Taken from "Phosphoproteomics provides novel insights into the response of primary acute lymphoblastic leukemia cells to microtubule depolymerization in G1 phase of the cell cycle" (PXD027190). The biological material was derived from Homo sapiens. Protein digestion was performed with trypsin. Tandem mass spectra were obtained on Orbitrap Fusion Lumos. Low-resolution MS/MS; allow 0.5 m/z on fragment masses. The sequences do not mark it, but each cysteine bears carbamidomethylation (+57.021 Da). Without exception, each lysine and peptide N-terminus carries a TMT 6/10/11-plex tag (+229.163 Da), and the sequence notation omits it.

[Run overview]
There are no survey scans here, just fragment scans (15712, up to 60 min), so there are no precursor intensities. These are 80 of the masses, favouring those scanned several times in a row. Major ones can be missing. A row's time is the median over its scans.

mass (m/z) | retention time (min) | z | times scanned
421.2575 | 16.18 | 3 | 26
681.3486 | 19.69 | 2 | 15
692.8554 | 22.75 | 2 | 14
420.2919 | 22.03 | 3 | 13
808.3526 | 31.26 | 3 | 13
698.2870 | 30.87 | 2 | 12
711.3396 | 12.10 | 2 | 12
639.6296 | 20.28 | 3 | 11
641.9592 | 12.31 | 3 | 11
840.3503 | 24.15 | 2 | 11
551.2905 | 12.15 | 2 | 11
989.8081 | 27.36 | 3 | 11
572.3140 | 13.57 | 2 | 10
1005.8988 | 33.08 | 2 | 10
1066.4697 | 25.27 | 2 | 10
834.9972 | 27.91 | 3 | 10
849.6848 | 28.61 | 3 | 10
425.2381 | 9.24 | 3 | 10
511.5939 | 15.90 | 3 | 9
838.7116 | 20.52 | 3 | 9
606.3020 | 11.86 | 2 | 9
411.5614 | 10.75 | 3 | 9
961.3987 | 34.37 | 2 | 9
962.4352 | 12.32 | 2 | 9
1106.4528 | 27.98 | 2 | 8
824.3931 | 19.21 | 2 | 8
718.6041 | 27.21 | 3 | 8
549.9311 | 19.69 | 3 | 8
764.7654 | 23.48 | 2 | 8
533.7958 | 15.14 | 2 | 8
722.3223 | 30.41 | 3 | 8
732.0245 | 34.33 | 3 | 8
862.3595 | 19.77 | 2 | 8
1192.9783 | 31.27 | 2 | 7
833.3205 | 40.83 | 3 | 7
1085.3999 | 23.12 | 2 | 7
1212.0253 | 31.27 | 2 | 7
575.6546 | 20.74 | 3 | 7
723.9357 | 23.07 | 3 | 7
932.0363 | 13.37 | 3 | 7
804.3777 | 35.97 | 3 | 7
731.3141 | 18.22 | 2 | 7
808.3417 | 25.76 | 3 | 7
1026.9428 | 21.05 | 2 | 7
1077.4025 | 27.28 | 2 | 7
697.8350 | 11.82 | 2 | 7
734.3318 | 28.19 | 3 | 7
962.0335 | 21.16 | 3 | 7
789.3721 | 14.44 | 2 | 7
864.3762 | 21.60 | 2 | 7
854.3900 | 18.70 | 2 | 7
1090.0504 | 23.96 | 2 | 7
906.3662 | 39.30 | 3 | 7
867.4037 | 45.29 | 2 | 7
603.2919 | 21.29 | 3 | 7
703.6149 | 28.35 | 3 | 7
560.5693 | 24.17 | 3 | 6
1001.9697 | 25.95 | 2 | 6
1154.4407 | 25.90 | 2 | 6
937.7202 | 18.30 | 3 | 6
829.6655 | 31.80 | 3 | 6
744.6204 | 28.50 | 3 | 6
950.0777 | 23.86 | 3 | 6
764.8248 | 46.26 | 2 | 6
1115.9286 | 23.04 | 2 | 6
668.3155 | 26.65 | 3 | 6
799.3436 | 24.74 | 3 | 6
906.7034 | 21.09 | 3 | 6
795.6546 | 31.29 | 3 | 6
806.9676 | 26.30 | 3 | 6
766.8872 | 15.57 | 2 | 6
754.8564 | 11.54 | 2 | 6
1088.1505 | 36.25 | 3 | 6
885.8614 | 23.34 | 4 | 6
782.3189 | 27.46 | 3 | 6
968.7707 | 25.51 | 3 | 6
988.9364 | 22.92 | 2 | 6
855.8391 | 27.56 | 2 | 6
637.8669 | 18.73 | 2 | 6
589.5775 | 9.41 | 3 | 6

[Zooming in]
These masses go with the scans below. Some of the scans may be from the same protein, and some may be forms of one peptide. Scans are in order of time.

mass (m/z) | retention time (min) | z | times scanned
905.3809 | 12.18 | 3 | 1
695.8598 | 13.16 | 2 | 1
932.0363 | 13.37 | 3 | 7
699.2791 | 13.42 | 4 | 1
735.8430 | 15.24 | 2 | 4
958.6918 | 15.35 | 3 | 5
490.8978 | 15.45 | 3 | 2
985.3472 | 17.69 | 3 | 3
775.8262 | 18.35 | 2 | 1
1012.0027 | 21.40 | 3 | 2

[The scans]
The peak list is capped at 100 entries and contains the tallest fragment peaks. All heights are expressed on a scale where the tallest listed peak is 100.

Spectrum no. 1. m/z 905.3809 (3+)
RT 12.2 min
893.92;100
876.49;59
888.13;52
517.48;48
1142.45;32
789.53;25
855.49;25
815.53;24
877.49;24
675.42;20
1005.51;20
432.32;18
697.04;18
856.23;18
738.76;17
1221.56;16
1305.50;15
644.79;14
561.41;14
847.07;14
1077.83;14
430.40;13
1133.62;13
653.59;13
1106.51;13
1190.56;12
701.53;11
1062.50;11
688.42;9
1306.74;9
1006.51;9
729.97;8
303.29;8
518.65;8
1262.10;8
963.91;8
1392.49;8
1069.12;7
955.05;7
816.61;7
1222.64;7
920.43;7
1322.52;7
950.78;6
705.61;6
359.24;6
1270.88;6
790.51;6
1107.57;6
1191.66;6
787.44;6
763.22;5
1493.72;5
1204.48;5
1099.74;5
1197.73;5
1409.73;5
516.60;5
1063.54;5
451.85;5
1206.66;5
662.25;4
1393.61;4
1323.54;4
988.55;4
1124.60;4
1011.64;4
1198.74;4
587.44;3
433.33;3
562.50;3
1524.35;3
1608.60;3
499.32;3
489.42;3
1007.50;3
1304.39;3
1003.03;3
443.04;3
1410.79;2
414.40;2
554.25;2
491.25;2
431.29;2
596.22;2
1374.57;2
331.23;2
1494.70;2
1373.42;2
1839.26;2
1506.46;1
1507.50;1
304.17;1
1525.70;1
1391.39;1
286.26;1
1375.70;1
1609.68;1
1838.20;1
Best hit: EASPSNSCQDSTDTESNNEEQR [very high, 99%]
From: DNA-binding protein Ikaros (IKZF1, Q13422)
Fragment ions: y2 303.29 | b1 359.24 | y3-H2O 414.40 | b2 430.40 | b2 13C 431.29 | y3 432.32 | y3 13C 433.33 | a3 489.42 | b3-H2O 499.32 | b3 517.48 | b3 13C 518.65 | y4 561.41 | y4 13C 562.50 | b10 2+ or y11-NH3 2+ 653.59 | y5 675.42 | b11 2+ 697.04 | b5 701.53 | y12 2+ 705.61 | y6 789.53 | y6 13C 790.51 | b6 815.53 | b6 13C 816.61 | b14 2+ 855.49 | y7 876.49 | y7 13C 877.49 | y8-NH3 988.55 | y8 1005.51 | y8 13C 1006.51 | b17-H2O 2+ 1011.64 | b8 1062.50 | b8 13C 1063.54 | b18 2+ 1077.83 | y19 2+ 1099.74 | y9 1106.51 | y9 13C 1107.57 | b19 2+ 1142.45 | b9 1190.56 | b9 13C 1191.66 | b20-H2O 2+ 1197.73 | y10-NH3 1204.48 | b20 2+ 1206.66 | y10 1221.56 | y10 13C 1222.64 | y11 1322.52 | y11 13C 1323.54 | y12 1409.73 | y12 13C 1410.79 | b12 1493.72 | b12 13C 1494.70

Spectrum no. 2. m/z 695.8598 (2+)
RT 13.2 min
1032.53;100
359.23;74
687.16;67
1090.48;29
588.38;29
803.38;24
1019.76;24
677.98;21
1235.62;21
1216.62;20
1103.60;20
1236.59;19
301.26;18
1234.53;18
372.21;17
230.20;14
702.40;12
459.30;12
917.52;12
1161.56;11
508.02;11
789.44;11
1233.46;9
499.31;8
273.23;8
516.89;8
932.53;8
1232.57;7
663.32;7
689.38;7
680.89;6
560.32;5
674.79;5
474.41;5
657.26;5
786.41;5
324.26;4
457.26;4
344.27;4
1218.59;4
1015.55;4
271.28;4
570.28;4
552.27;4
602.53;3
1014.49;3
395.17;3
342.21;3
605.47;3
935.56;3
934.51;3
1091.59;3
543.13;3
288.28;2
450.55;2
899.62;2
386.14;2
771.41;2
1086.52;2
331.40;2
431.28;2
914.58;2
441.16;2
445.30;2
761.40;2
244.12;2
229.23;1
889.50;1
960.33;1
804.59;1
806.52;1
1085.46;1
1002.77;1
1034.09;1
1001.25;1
Best hit: AASENSQDALR [very high, 99%]
From: DNA-binding protein Ikaros (IKZF1, Q13422)
Fragment ions: y2-NH3 271.28 | a1 273.23 | y2 288.28 | b1 301.26 | y3-NH3 342.21 | a2 344.27 | y3 359.23 | b2 372.21 | a3 431.28 | y4-NH3 457.26 | b3 459.30 | y4 474.41 | a4 560.32 | b4-H2O 570.28 | b4 588.38 | precursor-H2O 2+ 687.16 | y6 689.38 | b5 702.40 | b6-H2O 771.41 | y7-NH3 786.41 | b6 789.44 | y7 803.38 | b7-H2O 899.62 | b7 917.52 | y8 932.53 | b8-H2O 1014.49 | b8-NH3 1015.55 | b8 1032.53 | y10 1090.48 | y10 13C 1091.59 | b9 1103.60 | b10 1216.62

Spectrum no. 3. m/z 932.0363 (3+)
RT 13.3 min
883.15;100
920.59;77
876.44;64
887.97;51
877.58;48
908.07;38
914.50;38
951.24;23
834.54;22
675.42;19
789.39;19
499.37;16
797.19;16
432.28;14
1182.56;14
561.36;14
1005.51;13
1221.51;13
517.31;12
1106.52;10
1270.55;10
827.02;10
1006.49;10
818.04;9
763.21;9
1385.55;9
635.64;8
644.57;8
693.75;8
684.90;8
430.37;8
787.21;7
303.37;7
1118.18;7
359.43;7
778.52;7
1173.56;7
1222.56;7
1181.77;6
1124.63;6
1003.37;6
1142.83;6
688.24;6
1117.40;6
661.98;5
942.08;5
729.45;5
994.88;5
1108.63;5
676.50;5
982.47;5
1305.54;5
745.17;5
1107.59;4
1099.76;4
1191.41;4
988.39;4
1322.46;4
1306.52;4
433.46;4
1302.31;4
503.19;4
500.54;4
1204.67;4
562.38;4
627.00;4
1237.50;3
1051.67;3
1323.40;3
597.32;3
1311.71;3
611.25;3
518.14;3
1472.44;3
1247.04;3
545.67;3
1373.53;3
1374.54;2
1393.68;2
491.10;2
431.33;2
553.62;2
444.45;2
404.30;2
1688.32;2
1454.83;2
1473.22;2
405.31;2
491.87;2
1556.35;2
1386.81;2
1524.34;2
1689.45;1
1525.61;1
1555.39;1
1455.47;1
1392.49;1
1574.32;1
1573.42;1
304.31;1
Compared with scan 1, this peptide measures about 79.97 Da heavier. The peaks in common include scan 1's y3, y4, y5, y6, y7, y8, y9 and y10. Moved by the same mass: scan 1's b3 to 597.32, b9 to 1270.55.
Best hit: EAS(+79.97)PSNSCQDSTDTESNNEEQR [low, 60%] / EASPS(+79.97)NSCQDSTDTESNNEEQR [very low, 25%] / EASPSNS(+79.97)CQDSTDTESNNEEQR [very low, 10%]
Same sequence; the site is what is uncertain.
From: DNA-binding protein Ikaros (IKZF1, Q13422)
Fragment ions (top candidate): y2 303.37 | b2 430.37 | b2 13C 431.33 | y3 432.28 | y3 13C 433.46 | b3-H3PO4 499.37 | b3-H3PO4 13C 500.54 | y4 561.36 | y4 13C 562.38 | b3 597.32 | y11 2+ 661.98 | y5 675.42 | y5 13C 676.50 | y13 2+ 763.21 | y6 789.39 | y14-H2O 2+ 818.04 | y14 2+ 827.02 | y7 876.44 | b7 982.47 | y8 1005.51 | y8 13C 1006.49 | y9 1106.52 | y9 13C 1107.59 | y10 1221.51 | y10 13C 1222.56 | b20-H2O 2+ 1237.50 | b9 1270.55 | y11-NH3 1305.54 | y11-NH3 13C 1306.52 | b10 1385.55

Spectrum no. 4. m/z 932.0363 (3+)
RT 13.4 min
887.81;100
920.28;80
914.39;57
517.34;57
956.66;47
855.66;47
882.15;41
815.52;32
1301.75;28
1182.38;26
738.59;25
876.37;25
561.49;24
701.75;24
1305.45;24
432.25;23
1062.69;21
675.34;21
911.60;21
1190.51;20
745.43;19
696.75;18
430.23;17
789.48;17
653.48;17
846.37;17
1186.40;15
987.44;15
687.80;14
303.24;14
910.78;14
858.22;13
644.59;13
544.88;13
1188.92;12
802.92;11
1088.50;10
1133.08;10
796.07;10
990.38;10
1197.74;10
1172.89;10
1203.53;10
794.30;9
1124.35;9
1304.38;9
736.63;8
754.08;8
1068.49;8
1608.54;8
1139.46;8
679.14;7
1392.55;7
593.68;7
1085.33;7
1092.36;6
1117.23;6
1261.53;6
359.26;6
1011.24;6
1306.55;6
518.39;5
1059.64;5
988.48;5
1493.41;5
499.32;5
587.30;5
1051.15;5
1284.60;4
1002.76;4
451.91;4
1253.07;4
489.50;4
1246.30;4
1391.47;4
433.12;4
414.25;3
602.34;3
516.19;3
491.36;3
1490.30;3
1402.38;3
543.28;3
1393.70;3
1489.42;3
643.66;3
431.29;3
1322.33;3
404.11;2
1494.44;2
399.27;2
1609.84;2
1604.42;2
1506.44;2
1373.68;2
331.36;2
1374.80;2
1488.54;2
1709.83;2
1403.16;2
Against scan 1, the neutral mass is about 79.97 Da heavier. Recurring here: that scan's b8, b9, b14 2+, y2, y3, y4, y5 and y6. Shifted by that mass, divided by the ion's charge: scan 1's b19 2+ to 1182.38, y7 to 956.66, y8 to 1085.33, y9 to 1186.40, y12 2+ to 745.43.
Best hit: EASPSNSCQDSTDTES(+79.97)NNEEQR [moderate, 80%] / EASPSNSCQDSTDT(+79.97)ESNNEEQR [very low, 15%]
Same sequence; the site is what is uncertain.
From: DNA-binding protein Ikaros (IKZF1, Q13422)
Fragment ions (top candidate): y2 303.24 | a1 331.36 | b1 359.26 | y3-H2O 414.25 | b2 430.23 | b2 13C 431.29 | y3 432.25 | y3 13C 433.12 | a3 489.50 | b3-H2O 499.32 | b3 517.34 | b3 13C 518.39 | y9-H3PO4 2+ 544.88 | y4 561.49 | y10-H3PO4 2+ 602.34 | y5 675.34 | b11-H2O 2+ 687.80 | b11 2+ or y12-H3PO4 2+ 696.75 | y11 2+ or b5 701.75 | b12-H2O 2+ 738.59 | y12 2+ 745.43 | y13-H3PO4 2+ 754.08 | y6 789.48 | b13-H2O 2+ 796.07 | y13 2+ 802.92 | b6 815.52 | b14-H2O 2+ 846.37 | b14 2+ 855.66 | b15 2+ 920.28 | y7 956.66 | y8-H3PO4 987.44 | y8-H3PO4 13C 988.48 | y16 2+ 990.38 | b8 1062.69 | y8-NH3 or b18-H3PO4 2+ 1068.49 | y8 1085.33 | y9-H3PO4 1088.50 | b19-H3PO4 2+ 1133.08 | y19 2+ 1139.46 | b19 2+ 1182.38 | y9 1186.40 | b9 1190.51 | b20-H3PO4 2+ 1197.74 | y10-H3PO4 1203.53 | b21-H3PO4 2+ 1261.53 | y10-NH3 1284.60 | y10 or b21-H2O 2+ 1301.75 | b10 1305.45 | b10 13C 1306.55 | b11 1392.55 | b11 13C 1393.70 | b14 1709.83

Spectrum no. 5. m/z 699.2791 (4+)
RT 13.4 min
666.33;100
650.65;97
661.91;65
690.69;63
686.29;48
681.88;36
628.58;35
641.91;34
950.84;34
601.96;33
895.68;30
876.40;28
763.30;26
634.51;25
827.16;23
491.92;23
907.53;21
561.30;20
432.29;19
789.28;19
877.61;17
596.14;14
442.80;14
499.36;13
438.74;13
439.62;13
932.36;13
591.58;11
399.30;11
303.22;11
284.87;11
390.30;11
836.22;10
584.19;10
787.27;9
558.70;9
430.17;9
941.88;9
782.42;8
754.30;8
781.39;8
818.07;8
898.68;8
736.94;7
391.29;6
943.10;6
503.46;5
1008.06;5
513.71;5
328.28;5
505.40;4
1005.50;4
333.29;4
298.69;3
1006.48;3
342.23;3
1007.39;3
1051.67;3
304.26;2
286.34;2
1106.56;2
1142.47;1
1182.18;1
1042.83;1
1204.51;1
Relative to scan 1, the neutral mass is about 79.97 Da heavier. Recurring here: that scan's y2, y3, y4, y6, y7, y8 and y9. Shifted by that mass, divided by the ion's charge: that scan's b5 to 781.39, b8 to 1142.47, b11 2+ to 736.94, b14 2+ to 895.68.
Best hit: EAS(+79.97)PSNSCQDSTDTESNNEEQR [high, 95%]
From: DNA-binding protein Ikaros (IKZF1, Q13422)
Fragment ions: y2 303.22 | b5-H3PO4 2+ 342.23 | y3 432.29 | y7 2+ 438.74 | b7 2+ 491.92 | b3-H3PO4 499.36 | y8 2+ 503.46 | y4 561.30 | y11 2+ 661.91 | a4 666.33 | b11 2+ 736.94 | y13-NH3 2+ or y13-H2O 2+ 754.30 | y13 2+ or b5-H2O 763.30 | b5 781.39 | b12 2+ 787.27 | y6 789.28 | y14-H2O 2+ 818.07 | y14 2+ 827.16 | y7 876.40 | b14 2+ 895.68 | y16 2+ or b15-H2O 2+ 950.84 | y8 1005.50 | y8 13C 1006.48 | y9 1106.56 | b8 1142.47

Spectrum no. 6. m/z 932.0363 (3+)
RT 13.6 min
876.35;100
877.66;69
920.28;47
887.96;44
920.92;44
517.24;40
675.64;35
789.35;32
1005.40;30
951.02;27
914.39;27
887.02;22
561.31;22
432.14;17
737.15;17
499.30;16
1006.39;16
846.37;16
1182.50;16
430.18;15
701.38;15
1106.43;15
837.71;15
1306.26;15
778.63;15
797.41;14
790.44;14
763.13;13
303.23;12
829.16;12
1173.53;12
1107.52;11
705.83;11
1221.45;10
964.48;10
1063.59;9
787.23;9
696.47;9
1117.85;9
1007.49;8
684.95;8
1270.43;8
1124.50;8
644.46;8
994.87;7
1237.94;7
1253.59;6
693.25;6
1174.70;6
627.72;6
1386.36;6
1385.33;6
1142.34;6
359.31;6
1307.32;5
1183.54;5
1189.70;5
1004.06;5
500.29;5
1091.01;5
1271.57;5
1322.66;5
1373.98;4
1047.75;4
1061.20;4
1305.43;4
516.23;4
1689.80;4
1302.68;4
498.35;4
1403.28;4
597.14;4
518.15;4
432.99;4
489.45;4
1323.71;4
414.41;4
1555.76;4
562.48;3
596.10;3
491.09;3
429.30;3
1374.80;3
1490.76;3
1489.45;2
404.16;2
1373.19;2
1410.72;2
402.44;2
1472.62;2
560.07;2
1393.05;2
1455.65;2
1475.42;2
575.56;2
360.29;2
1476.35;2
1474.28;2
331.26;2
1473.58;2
Best hit: EASPSNS(+79.97)CQDSTDTESNNEEQR [low, 40%] / EASPS(+79.97)NSCQDSTDTESNNEEQR [very low, 35%] / EAS(+79.97)PSNSCQDSTDTESNNEEQR [very low, 25%]
Same sequence; the site is what is uncertain.
From: DNA-binding protein Ikaros (IKZF1, Q13422)
Fragment ions (top candidate): y2 303.23 | a1 331.26 | b1 359.31 | b1 13C 360.29 | b2 430.18 | y3 432.14 | y3 13C 432.99 | b3-H2O 499.30 | b3-H2O 13C 500.29 | b3 517.24 | b3 13C 518.15 | y4 561.31 | y4 13C 562.48 | y12-H2O 2+ 696.47 | b5 701.38 | b11 2+ 737.15 | y13 2+ 763.13 | b12 2+ 787.23 | y6 789.35 | y6 13C 790.44 | b6-H2O 797.41 | b14-H3PO4 2+ 846.37 | y7 876.35 | b15-H2O 2+ 951.02 | y8 1005.40 | y8 13C 1006.39 | y9 1106.43 | y9 13C 1107.52 | b18 2+ 1117.85 | b8-H2O 1124.50 | b8 1142.34 | y10 1221.45 | b9 1270.43 | b9 13C 1271.57 | y11 1322.66 | y11 13C 1323.71 | b11 1472.62 | b11 13C 1473.58

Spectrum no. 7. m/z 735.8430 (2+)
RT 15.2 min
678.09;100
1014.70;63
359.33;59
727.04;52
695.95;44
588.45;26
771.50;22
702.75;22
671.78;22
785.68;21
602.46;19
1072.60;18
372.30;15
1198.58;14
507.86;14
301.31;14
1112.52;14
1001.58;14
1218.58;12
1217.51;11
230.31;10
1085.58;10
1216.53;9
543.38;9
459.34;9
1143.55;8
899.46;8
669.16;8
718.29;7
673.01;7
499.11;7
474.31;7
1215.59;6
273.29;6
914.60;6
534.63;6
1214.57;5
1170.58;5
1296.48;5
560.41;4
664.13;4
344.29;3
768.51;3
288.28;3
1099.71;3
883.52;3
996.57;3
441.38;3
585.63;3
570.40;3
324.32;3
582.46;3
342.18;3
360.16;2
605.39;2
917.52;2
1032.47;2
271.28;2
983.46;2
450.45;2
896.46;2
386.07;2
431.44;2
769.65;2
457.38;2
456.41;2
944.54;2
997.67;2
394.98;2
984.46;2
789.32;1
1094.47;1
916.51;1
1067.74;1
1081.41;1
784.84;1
Compared with scan 2, this peptide measures about 79.97 Da heavier. The peaks in common include that scan's b1, b2, b3, b4, y2, y3 and y4. Shifted by that mass: that scan's b8 to 1112.52, y7 to 883.52, y10 to 1170.58.
Best hit: AASENS(+79.97)QDALR [very high, 99%]
From: DNA-binding protein Ikaros (IKZF1, Q13422)
Fragment ions: y2-NH3 271.28 | a1 273.29 | y2 288.28 | b1 301.31 | a2 344.29 | y3 359.33 | y3 13C 360.16 | b2 372.30 | b3-H2O 441.38 | b3 459.34 | y4 474.31 | a4 560.41 | b4-H2O 570.40 | b4 588.45 | y5 602.46 | precursor-H2O 2+ 727.04 | b6-H3PO4 771.50 | y7 883.52 | b7-H3PO4 899.46 | y8-H3PO4 914.60 | y9-H3PO4 1001.58 | b8-H3PO4 1014.70 | y10-H3PO4 1072.60 | b9-H3PO4 1085.58 | b8-H2O 1094.47 | b8 1112.52 | y10 1170.58 | b10-H3PO4 1198.58

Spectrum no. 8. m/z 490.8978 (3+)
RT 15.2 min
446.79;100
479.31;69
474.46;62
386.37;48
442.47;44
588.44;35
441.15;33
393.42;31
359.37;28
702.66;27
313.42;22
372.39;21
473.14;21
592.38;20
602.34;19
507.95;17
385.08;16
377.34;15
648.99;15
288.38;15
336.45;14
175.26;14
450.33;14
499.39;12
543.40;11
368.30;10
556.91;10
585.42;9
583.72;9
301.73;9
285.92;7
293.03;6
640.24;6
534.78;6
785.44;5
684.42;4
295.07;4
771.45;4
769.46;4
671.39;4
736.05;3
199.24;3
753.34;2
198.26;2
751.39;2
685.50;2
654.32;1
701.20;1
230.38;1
Same neutral mass as scan 7, in a different charge state and at about the same time. The peaks in common include that scan's b2, b4, y2, y3, y4 and y5.
Best hit: AASENS(+79.97)QDALR [high, 95%]
From: DNA-binding protein Ikaros (IKZF1, Q13422)
Fragment ions: y1 175.26 | y2 288.38 | y5-H2O 2+ 293.03 | y5 2+ 301.73 | y6-H3PO4 2+ 336.45 | y3 359.37 | b2 372.39 | b6-H3PO4 2+ 386.37 | y7-H3PO4 2+ 393.42 | y7 2+ 442.47 | b7-H3PO4 2+ 450.33 | y4 474.46 | b7 2+ 499.39 | b8-H3PO4 2+ 507.95 | b9-H3PO4 2+ 543.40 | b8 2+ 556.91 | y5-NH3 585.42 | b4 588.44 | b9 2+ 592.38 | y5 602.34 | b10 2+ 648.99 | y6-H3PO4 671.39 | b5-H2O 684.42 | y6 769.46 | b6-H3PO4 771.45 | y7-H3PO4 785.44

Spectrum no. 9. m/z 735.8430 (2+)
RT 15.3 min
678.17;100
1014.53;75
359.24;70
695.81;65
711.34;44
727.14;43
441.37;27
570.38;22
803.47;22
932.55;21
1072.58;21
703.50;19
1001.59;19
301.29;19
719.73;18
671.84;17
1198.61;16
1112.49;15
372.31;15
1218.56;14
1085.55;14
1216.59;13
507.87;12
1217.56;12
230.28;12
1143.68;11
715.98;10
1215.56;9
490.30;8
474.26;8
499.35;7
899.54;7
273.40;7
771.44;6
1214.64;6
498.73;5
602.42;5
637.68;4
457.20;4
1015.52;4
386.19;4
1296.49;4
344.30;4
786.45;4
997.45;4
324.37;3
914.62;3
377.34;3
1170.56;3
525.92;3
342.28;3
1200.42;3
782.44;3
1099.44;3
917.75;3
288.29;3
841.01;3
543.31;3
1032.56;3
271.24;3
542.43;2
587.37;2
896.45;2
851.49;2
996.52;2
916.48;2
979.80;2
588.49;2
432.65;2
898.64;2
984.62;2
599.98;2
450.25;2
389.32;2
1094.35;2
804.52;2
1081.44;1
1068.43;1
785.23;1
Same precursor as scan 7 and at about the same time. A modification may sit on another residue here, which would move the fragments between the two sites. The peaks in common include scan 7's b1, b2, b8, y2, y3, y4, y5 and y10.
Best hit: AAS(+79.97)ENSQDALR [very high, 98%]
From: DNA-binding protein Ikaros (IKZF1, Q13422)
Fragment ions: y2-NH3 271.24 | a1 273.40 | y2 288.29 | b1 301.29 | y3-NH3 342.28 | a2 344.30 | y3 359.24 | b2 372.31 | b3-H3PO4 441.37 | y4 474.26 | b4-H3PO4 570.38 | y5 602.42 | precursor-H2O 2+ 727.14 | b6-H3PO4 771.44 | b5 782.44 | y7-NH3 786.45 | y7 803.47 | y7 13C 804.52 | b6-H2O 851.49 | b7-H3PO4 899.54 | y8-H2O 914.62 | y8 932.55 | b7 997.45 | y9-H3PO4 1001.59 | b8-H3PO4 1014.53 | b8-H3PO4 13C 1015.52 | y10-H3PO4 1072.58 | y9-H2O 1081.44 | b9-H3PO4 1085.55 | y9 1099.44 | b8 1112.49 | y10 1170.56 | b10-H3PO4 1198.61 | b10 1296.49

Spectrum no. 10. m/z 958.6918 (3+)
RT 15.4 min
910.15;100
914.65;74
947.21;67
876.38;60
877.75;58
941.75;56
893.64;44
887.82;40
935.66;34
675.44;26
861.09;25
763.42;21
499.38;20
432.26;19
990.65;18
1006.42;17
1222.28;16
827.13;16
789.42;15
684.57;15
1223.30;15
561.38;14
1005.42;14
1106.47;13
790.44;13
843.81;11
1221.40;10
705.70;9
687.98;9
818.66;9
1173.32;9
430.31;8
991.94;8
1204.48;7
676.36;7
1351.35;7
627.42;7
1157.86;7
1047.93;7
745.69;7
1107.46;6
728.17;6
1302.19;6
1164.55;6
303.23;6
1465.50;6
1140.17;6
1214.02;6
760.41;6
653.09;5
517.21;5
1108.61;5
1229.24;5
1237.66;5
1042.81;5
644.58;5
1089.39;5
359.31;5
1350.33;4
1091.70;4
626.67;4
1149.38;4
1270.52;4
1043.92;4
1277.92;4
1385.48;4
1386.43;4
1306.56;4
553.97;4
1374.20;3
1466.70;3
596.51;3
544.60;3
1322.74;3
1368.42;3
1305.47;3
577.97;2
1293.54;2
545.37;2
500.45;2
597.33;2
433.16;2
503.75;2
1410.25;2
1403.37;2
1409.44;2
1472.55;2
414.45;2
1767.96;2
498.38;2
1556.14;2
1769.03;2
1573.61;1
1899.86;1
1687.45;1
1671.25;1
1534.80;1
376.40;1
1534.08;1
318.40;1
Best hit: EAS(+79.97)PS(+79.97)NSCQDSTDTESNNEEQR [very low, 30%] / EAS(+79.97)PSNSCQDS(+79.97)TDTESNNEEQR [very low, 30%] / EASPS(+79.97)NSCQDS(+79.97)TDTESNNEEQR [very low, 10%] / EASPSNS(+79.97)CQDS(+79.97)TDTESNNEEQR [very low, 5%] / other [very low, 25%]
Same sequence; the site is what is uncertain.
From: DNA-binding protein Ikaros (IKZF1, Q13422), if the peptide is right
Fragment ions (top candidate): y2 303.23 | b1 359.31 | b2 430.31 | y3 432.26 | y3 13C 433.16 | b3-H3PO4 499.38 | b3-H3PO4 13C 500.45 | y9 2+ 553.97 | y4 561.38 | b4-H3PO4 596.51 | y5 675.44 | b10-H3PO4 2+ 684.57 | y12 2+ 705.70 | y6 789.42 | y14 2+ or b12 2+ 827.13 | b5 861.09 | y7 876.38 | b14 2+ 935.66 | y8 1005.42 | y9-NH3 1089.39 | y9 1106.47 | y9 13C 1107.46 | b19-H3PO4 2+ 1173.32 | y10 1221.40 | b8 or b19 2+ 1222.28 | b20-H3PO4 2+ 1237.66 | y11-NH3 1305.47 | y11 1322.74 | b10 1465.50 | b10 13C 1466.70 | y16 1899.86

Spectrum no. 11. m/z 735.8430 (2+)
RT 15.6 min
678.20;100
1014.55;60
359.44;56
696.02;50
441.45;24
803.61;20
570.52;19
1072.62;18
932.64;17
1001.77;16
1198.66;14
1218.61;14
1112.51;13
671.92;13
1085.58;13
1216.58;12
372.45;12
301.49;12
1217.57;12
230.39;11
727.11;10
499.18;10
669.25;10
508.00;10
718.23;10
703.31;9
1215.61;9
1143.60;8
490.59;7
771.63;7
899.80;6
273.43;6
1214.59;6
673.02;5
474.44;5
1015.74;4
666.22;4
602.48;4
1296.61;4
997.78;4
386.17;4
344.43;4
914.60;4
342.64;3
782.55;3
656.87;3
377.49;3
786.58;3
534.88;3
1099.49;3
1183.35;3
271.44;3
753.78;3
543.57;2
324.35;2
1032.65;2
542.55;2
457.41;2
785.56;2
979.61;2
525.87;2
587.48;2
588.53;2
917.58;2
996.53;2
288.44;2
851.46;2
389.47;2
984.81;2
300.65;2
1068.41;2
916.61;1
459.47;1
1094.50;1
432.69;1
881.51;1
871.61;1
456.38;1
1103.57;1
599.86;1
Same precursor as scan 7 and at about the same time. A modification may sit on another residue here, which would move the fragments between the two sites. Recurring here: that scan's b1, b2, b8, y2, y3, y4 and y5.
Best hit: AAS(+79.97)ENSQDALR [very high, 98%]
From: DNA-binding protein Ikaros (IKZF1, Q13422)
Fragment ions: y2-NH3 271.44 | a1 273.43 | y2 288.44 | b1 301.49 | a2 344.43 | y3 359.44 | b2 372.45 | b3-H3PO4 441.45 | y4-NH3 457.41 | y4 474.44 | b4-H3PO4 570.52 | y5 602.48 | precursor-H2O 2+ 727.11 | b6-H3PO4 771.63 | b5 782.55 | y7-H2O 785.56 | y7-NH3 786.58 | y7 803.61 | y8-H2O 914.60 | y8 932.64 | b7-H2O 979.61 | y9-H3PO4 1001.77 | b8-H3PO4 1014.55 | b8-H3PO4 13C 1015.74 | y10-H3PO4 1072.62 | b9-H3PO4 1085.58 | b8 1112.51 | b10-H3PO4 1198.66 | b10 1296.61

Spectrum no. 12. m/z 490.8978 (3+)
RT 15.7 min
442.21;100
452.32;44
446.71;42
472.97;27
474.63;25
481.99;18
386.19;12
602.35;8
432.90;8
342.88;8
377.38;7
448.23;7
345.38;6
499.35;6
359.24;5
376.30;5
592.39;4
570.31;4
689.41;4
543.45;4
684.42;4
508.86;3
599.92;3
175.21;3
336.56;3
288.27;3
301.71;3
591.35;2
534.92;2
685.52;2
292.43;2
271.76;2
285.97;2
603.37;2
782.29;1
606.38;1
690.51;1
Same precursor as scan 8. A modification may sit on another residue here, which would move the fragments between the two sites. The peaks in common include that scan's b7 2+, b9 2+, y1, y2, y3, y5 and y5 2+.
Best hit: AAS(+79.97)ENSQDALR [high, 90%]
From: DNA-binding protein Ikaros (IKZF1, Q13422)
Fragment ions: y1 175.21 | y2 288.27 | y5 2+ 301.71 | b5-H3PO4 2+ 342.88 | y6 2+ 345.38 | y3 359.24 | b6-H3PO4 2+ 386.19 | b7 2+ 499.35 | b9-H3PO4 2+ 543.45 | b4-H3PO4 570.31 | b9 2+ 592.39 | b10-H3PO4 2+ 599.92 | y5 602.35 | y5 13C 603.37 | b5-H3PO4 684.42 | y6 689.41 | y6 13C 690.51 | b5 782.29

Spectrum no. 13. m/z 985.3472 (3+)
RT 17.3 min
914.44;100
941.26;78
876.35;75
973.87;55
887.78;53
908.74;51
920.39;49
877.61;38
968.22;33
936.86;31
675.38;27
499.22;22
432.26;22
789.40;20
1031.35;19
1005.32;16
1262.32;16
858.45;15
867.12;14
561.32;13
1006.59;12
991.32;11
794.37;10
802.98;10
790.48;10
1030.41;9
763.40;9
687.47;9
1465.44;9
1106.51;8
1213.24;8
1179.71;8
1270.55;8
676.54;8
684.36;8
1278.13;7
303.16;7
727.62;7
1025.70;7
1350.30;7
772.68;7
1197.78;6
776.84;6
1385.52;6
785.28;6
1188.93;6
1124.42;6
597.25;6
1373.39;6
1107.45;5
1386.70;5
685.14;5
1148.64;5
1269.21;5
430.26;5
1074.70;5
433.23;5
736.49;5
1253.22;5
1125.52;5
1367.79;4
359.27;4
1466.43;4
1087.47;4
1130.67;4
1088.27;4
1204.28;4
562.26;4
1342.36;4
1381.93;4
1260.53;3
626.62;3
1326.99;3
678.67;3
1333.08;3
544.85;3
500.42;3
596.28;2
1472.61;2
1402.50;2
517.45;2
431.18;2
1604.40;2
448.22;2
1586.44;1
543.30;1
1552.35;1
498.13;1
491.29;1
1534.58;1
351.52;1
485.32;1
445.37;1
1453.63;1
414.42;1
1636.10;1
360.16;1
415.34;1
Best hit: EAS(+79.97)PSNS(+79.97)CQDST(+79.97)DTESNNEEQR [very low, 35%] / EAS(+79.97)PS(+79.97)NSCQDST(+79.97)DTESNNEEQR [very low, 25%] / EAS(+79.97)PSNS(+79.97)CQDSTDT(+79.97)ESNNEEQR [very low, 15%] / EAS(+79.97)PS(+79.97)NSCQDSTDT(+79.97)ESNNEEQR [very low, 10%] / other [very low, 15%]
Same sequence; the site is what is uncertain.
From: DNA-binding protein Ikaros (IKZF1, Q13422)
Fragment ions (top candidate): y2 303.16 | b1 359.27 | b1 13C 360.16 | b2 430.26 | b2 13C 431.18 | y3 432.26 | y3 13C 433.23 | b3-H3PO4 499.22 | b3-H3PO4 13C 500.42 | y4 561.32 | y4 13C 562.26 | b4-H3PO4 596.28 | b3 597.25 | y5 675.38 | y5 13C 676.54 | b5-H2O 763.40 | b11 2+ 776.84 | y6 789.40 | y6 13C 790.48 | y13 2+ 802.98 | y14 2+ or b12 2+ 867.12 | y7 876.35 | b15-H3PO4 2+ 991.32 | y8 1005.32 | y16 2+ 1030.41 | y17 2+ 1087.47 | y9 1106.51 | y9 13C 1107.45 | b8-H3PO4 1124.42 | b8-H3PO4 13C 1125.52 | b18-H3PO4 2+ 1148.64 | b19-H3PO4 2+ 1213.24 | b19 2+ 1262.32 | y11-NH3 1385.52 | y11-NH3 13C 1386.70 | y11 1402.50 | b10 1465.44 | b10 13C 1466.43

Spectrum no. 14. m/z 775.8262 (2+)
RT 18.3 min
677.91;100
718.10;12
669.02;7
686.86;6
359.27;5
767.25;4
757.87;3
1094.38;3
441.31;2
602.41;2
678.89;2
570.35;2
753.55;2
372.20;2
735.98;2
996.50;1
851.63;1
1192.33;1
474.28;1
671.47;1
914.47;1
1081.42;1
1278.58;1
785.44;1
Compared with scan 8, this peptide measures about 79.97 Da heavier. The peaks in common include scan 8's y3, y4 and y5.
Best hit: AAS(+79.97)ENS(+79.97)QDALR [high, 90%]
From: DNA-binding protein Ikaros (IKZF1, Q13422)
Fragment ions: y3 359.27 | b3-H3PO4 441.31 | y4 474.28 | b4-H3PO4 570.35 | y5 602.41 | y6-H3PO4 671.47 | y7-H3PO4 785.44 | y8-H3PO4 914.47 | y9-H3PO4 1081.42 | b8-H3PO4 1094.38 | b10-H3PO4 1278.58

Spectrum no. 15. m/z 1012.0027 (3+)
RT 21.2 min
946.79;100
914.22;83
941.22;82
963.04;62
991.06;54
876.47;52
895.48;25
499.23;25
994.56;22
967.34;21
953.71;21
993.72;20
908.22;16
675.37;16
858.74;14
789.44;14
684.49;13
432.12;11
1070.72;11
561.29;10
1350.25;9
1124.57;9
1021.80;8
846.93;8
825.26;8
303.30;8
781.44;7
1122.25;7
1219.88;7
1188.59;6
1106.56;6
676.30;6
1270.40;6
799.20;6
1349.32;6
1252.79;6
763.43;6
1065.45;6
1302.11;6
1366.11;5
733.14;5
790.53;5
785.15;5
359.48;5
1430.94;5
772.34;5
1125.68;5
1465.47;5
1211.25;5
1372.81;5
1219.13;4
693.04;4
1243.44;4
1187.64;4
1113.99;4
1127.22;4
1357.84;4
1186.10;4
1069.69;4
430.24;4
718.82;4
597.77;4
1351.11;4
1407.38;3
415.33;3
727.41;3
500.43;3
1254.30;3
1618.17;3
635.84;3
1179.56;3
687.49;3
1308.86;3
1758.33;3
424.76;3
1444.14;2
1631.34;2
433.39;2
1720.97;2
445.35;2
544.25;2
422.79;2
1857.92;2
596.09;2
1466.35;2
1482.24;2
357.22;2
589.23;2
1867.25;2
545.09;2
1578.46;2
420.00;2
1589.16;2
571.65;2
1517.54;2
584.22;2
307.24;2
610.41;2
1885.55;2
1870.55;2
Best hit: EAS(+79.97)PSNS(+79.97)CQDS(+79.97)T(+79.97)DTESNNEEQR [very low, 25%] / EAS(+79.97)PSNSCQDS(+79.97)T(+79.97)DT(+79.97)ESNNEEQR [very low, 20%] / EAS(+79.97)PSNS(+79.97)CQDST(+79.97)DT(+79.97)ESNNEEQR [very low, 10%] / EAS(+79.97)PSNS(+79.97)CQDS(+79.97)TDT(+79.97)ESNNEEQR [very low, 5%] / other [low, 40%]
Same sequence; the site is what is uncertain.
From: DNA-binding protein Ikaros (IKZF1, Q13422), if the peptide is right
Fragment ions (top candidate): y2 303.30 | y3-NH3 415.33 | b2 430.24 | y3 432.12 | b3-H3PO4 499.23 | y4-NH3 544.25 | y4 561.29 | y5 675.37 | b10-H3PO4 2+ 684.49 | b5-H2O 763.43 | y6-NH3 772.34 | b5 781.44 | y6 789.44 | y6 13C 790.53 | b12-H3PO4 2+ 858.74 | y7 876.47 | b6 895.48 | y16-H3PO4 2+ 1021.80 | y16 2+ or b15-H2O 2+ 1070.72 | y9 1106.56 | b8-H3PO4 1124.57 | b8-H3PO4 13C 1125.68 | b18-H3PO4 2+ 1188.59 | b19 2+ 1302.11 | b10 1465.47 | b10 13C 1466.35

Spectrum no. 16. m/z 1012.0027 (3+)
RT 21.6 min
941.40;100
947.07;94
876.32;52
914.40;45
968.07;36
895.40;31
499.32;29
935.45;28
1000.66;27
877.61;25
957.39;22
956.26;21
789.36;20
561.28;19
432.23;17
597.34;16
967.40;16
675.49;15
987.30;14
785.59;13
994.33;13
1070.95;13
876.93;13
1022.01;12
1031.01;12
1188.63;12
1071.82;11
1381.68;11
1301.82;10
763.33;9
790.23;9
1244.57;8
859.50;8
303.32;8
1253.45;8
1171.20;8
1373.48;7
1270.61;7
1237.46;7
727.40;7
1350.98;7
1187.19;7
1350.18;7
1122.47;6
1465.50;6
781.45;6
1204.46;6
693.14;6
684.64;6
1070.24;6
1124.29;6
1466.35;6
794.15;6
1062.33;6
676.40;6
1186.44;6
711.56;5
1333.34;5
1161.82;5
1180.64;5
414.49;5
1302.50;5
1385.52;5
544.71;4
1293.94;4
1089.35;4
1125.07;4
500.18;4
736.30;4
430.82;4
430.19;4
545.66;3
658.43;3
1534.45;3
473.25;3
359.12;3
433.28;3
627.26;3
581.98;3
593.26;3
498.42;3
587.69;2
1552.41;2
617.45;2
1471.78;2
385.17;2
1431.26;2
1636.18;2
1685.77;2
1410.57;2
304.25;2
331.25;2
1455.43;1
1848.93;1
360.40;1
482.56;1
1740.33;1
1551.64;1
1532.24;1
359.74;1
Best hit: EAS(+79.97)PSNS(+79.97)CQDST(+79.97)DT(+79.97)ESNNEEQR [very low, 25%] / EAS(+79.97)PSNS(+79.97)CQDS(+79.97)TDT(+79.97)ESNNEEQR [very low, 20%] / EAS(+79.97)PSNS(+79.97)CQDS(+79.97)T(+79.97)DTESNNEEQR [very low, 20%] / EAS(+79.97)PS(+79.97)NSCQDST(+79.97)DT(+79.97)ESNNEEQR [very low, 10%] / other [very low, 25%]
Same sequence; the site is what is uncertain.
From: DNA-binding protein Ikaros (IKZF1, Q13422), if the peptide is right
Fragment ions (top candidate): y2 303.32 | a1 331.25 | b1 359.12 | b2 430.19 | y3 432.23 | y3 13C 433.28 | b3-H3PO4 499.32 | b3-H3PO4 13C 500.18 | y9-H3PO4 2+ 544.71 | y4 561.28 | b3 597.34 | y12-H3PO4 2+ 736.30 | b5-H2O 763.33 | b5 781.45 | y12 2+ 785.59 | y6 789.36 | y6 13C 790.23 | y7 876.32 | b6 895.40 | y15 2+ 987.30 | b15-H3PO4 2+ 1031.01 | b7 1062.33 | y16 2+ 1070.24 | y18-H2O 2+ 1161.82 | y9 1186.44 | b18-H3PO4 2+ 1188.63 | b8-H2O 1204.46 | b18 2+ 1237.46 | b19 2+ 1301.82 | b21-H3PO4 2+ 1381.68 | b10 1465.50 | b10 13C 1466.35

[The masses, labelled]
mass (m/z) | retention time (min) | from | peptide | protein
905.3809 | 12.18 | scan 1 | EASPSNSCQDSTDTESNNEEQR | IKZF1
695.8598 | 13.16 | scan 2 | AASENSQDALR | IKZF1
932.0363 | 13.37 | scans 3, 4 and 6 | EASPSNSCQDSTDTES(+79.97)NNEEQR (site uncertain) | IKZF1
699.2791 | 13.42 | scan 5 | EAS(+79.97)PSNSCQDSTDTESNNEEQR | IKZF1
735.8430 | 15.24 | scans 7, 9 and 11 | AASENS(+79.97)QDALR | IKZF1
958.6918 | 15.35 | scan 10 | EAS(+79.97)PS(+79.97)NSCQDSTDTESNNEEQR (only a guess) | IKZF1, if the peptide is right
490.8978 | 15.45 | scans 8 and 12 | AASENS(+79.97)QDALR | IKZF1
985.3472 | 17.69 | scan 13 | EAS(+79.97)PSNS(+79.97)CQDST(+79.97)DTESNNEEQR (site uncertain) | IKZF1
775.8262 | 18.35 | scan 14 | AAS(+79.97)ENS(+79.97)QDALR | IKZF1
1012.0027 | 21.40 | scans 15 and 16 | EAS(+79.97)PSNS(+79.97)CQDST(+79.97)DT(+79.97)ESNNEEQR (only a guess) | IKZF1, if the peptide is right

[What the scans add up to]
- Scans 1, 2, 3, 4, 5, 6, 7, 8, 9, 11, 12, 13 and 14: 2 peptides of DNA-binding protein Ikaros (IKZF1, Q13422). These scans cover residues 387-408 and 440-450 of its 519 residues. Scans 10, 15 and 16 may belong here too.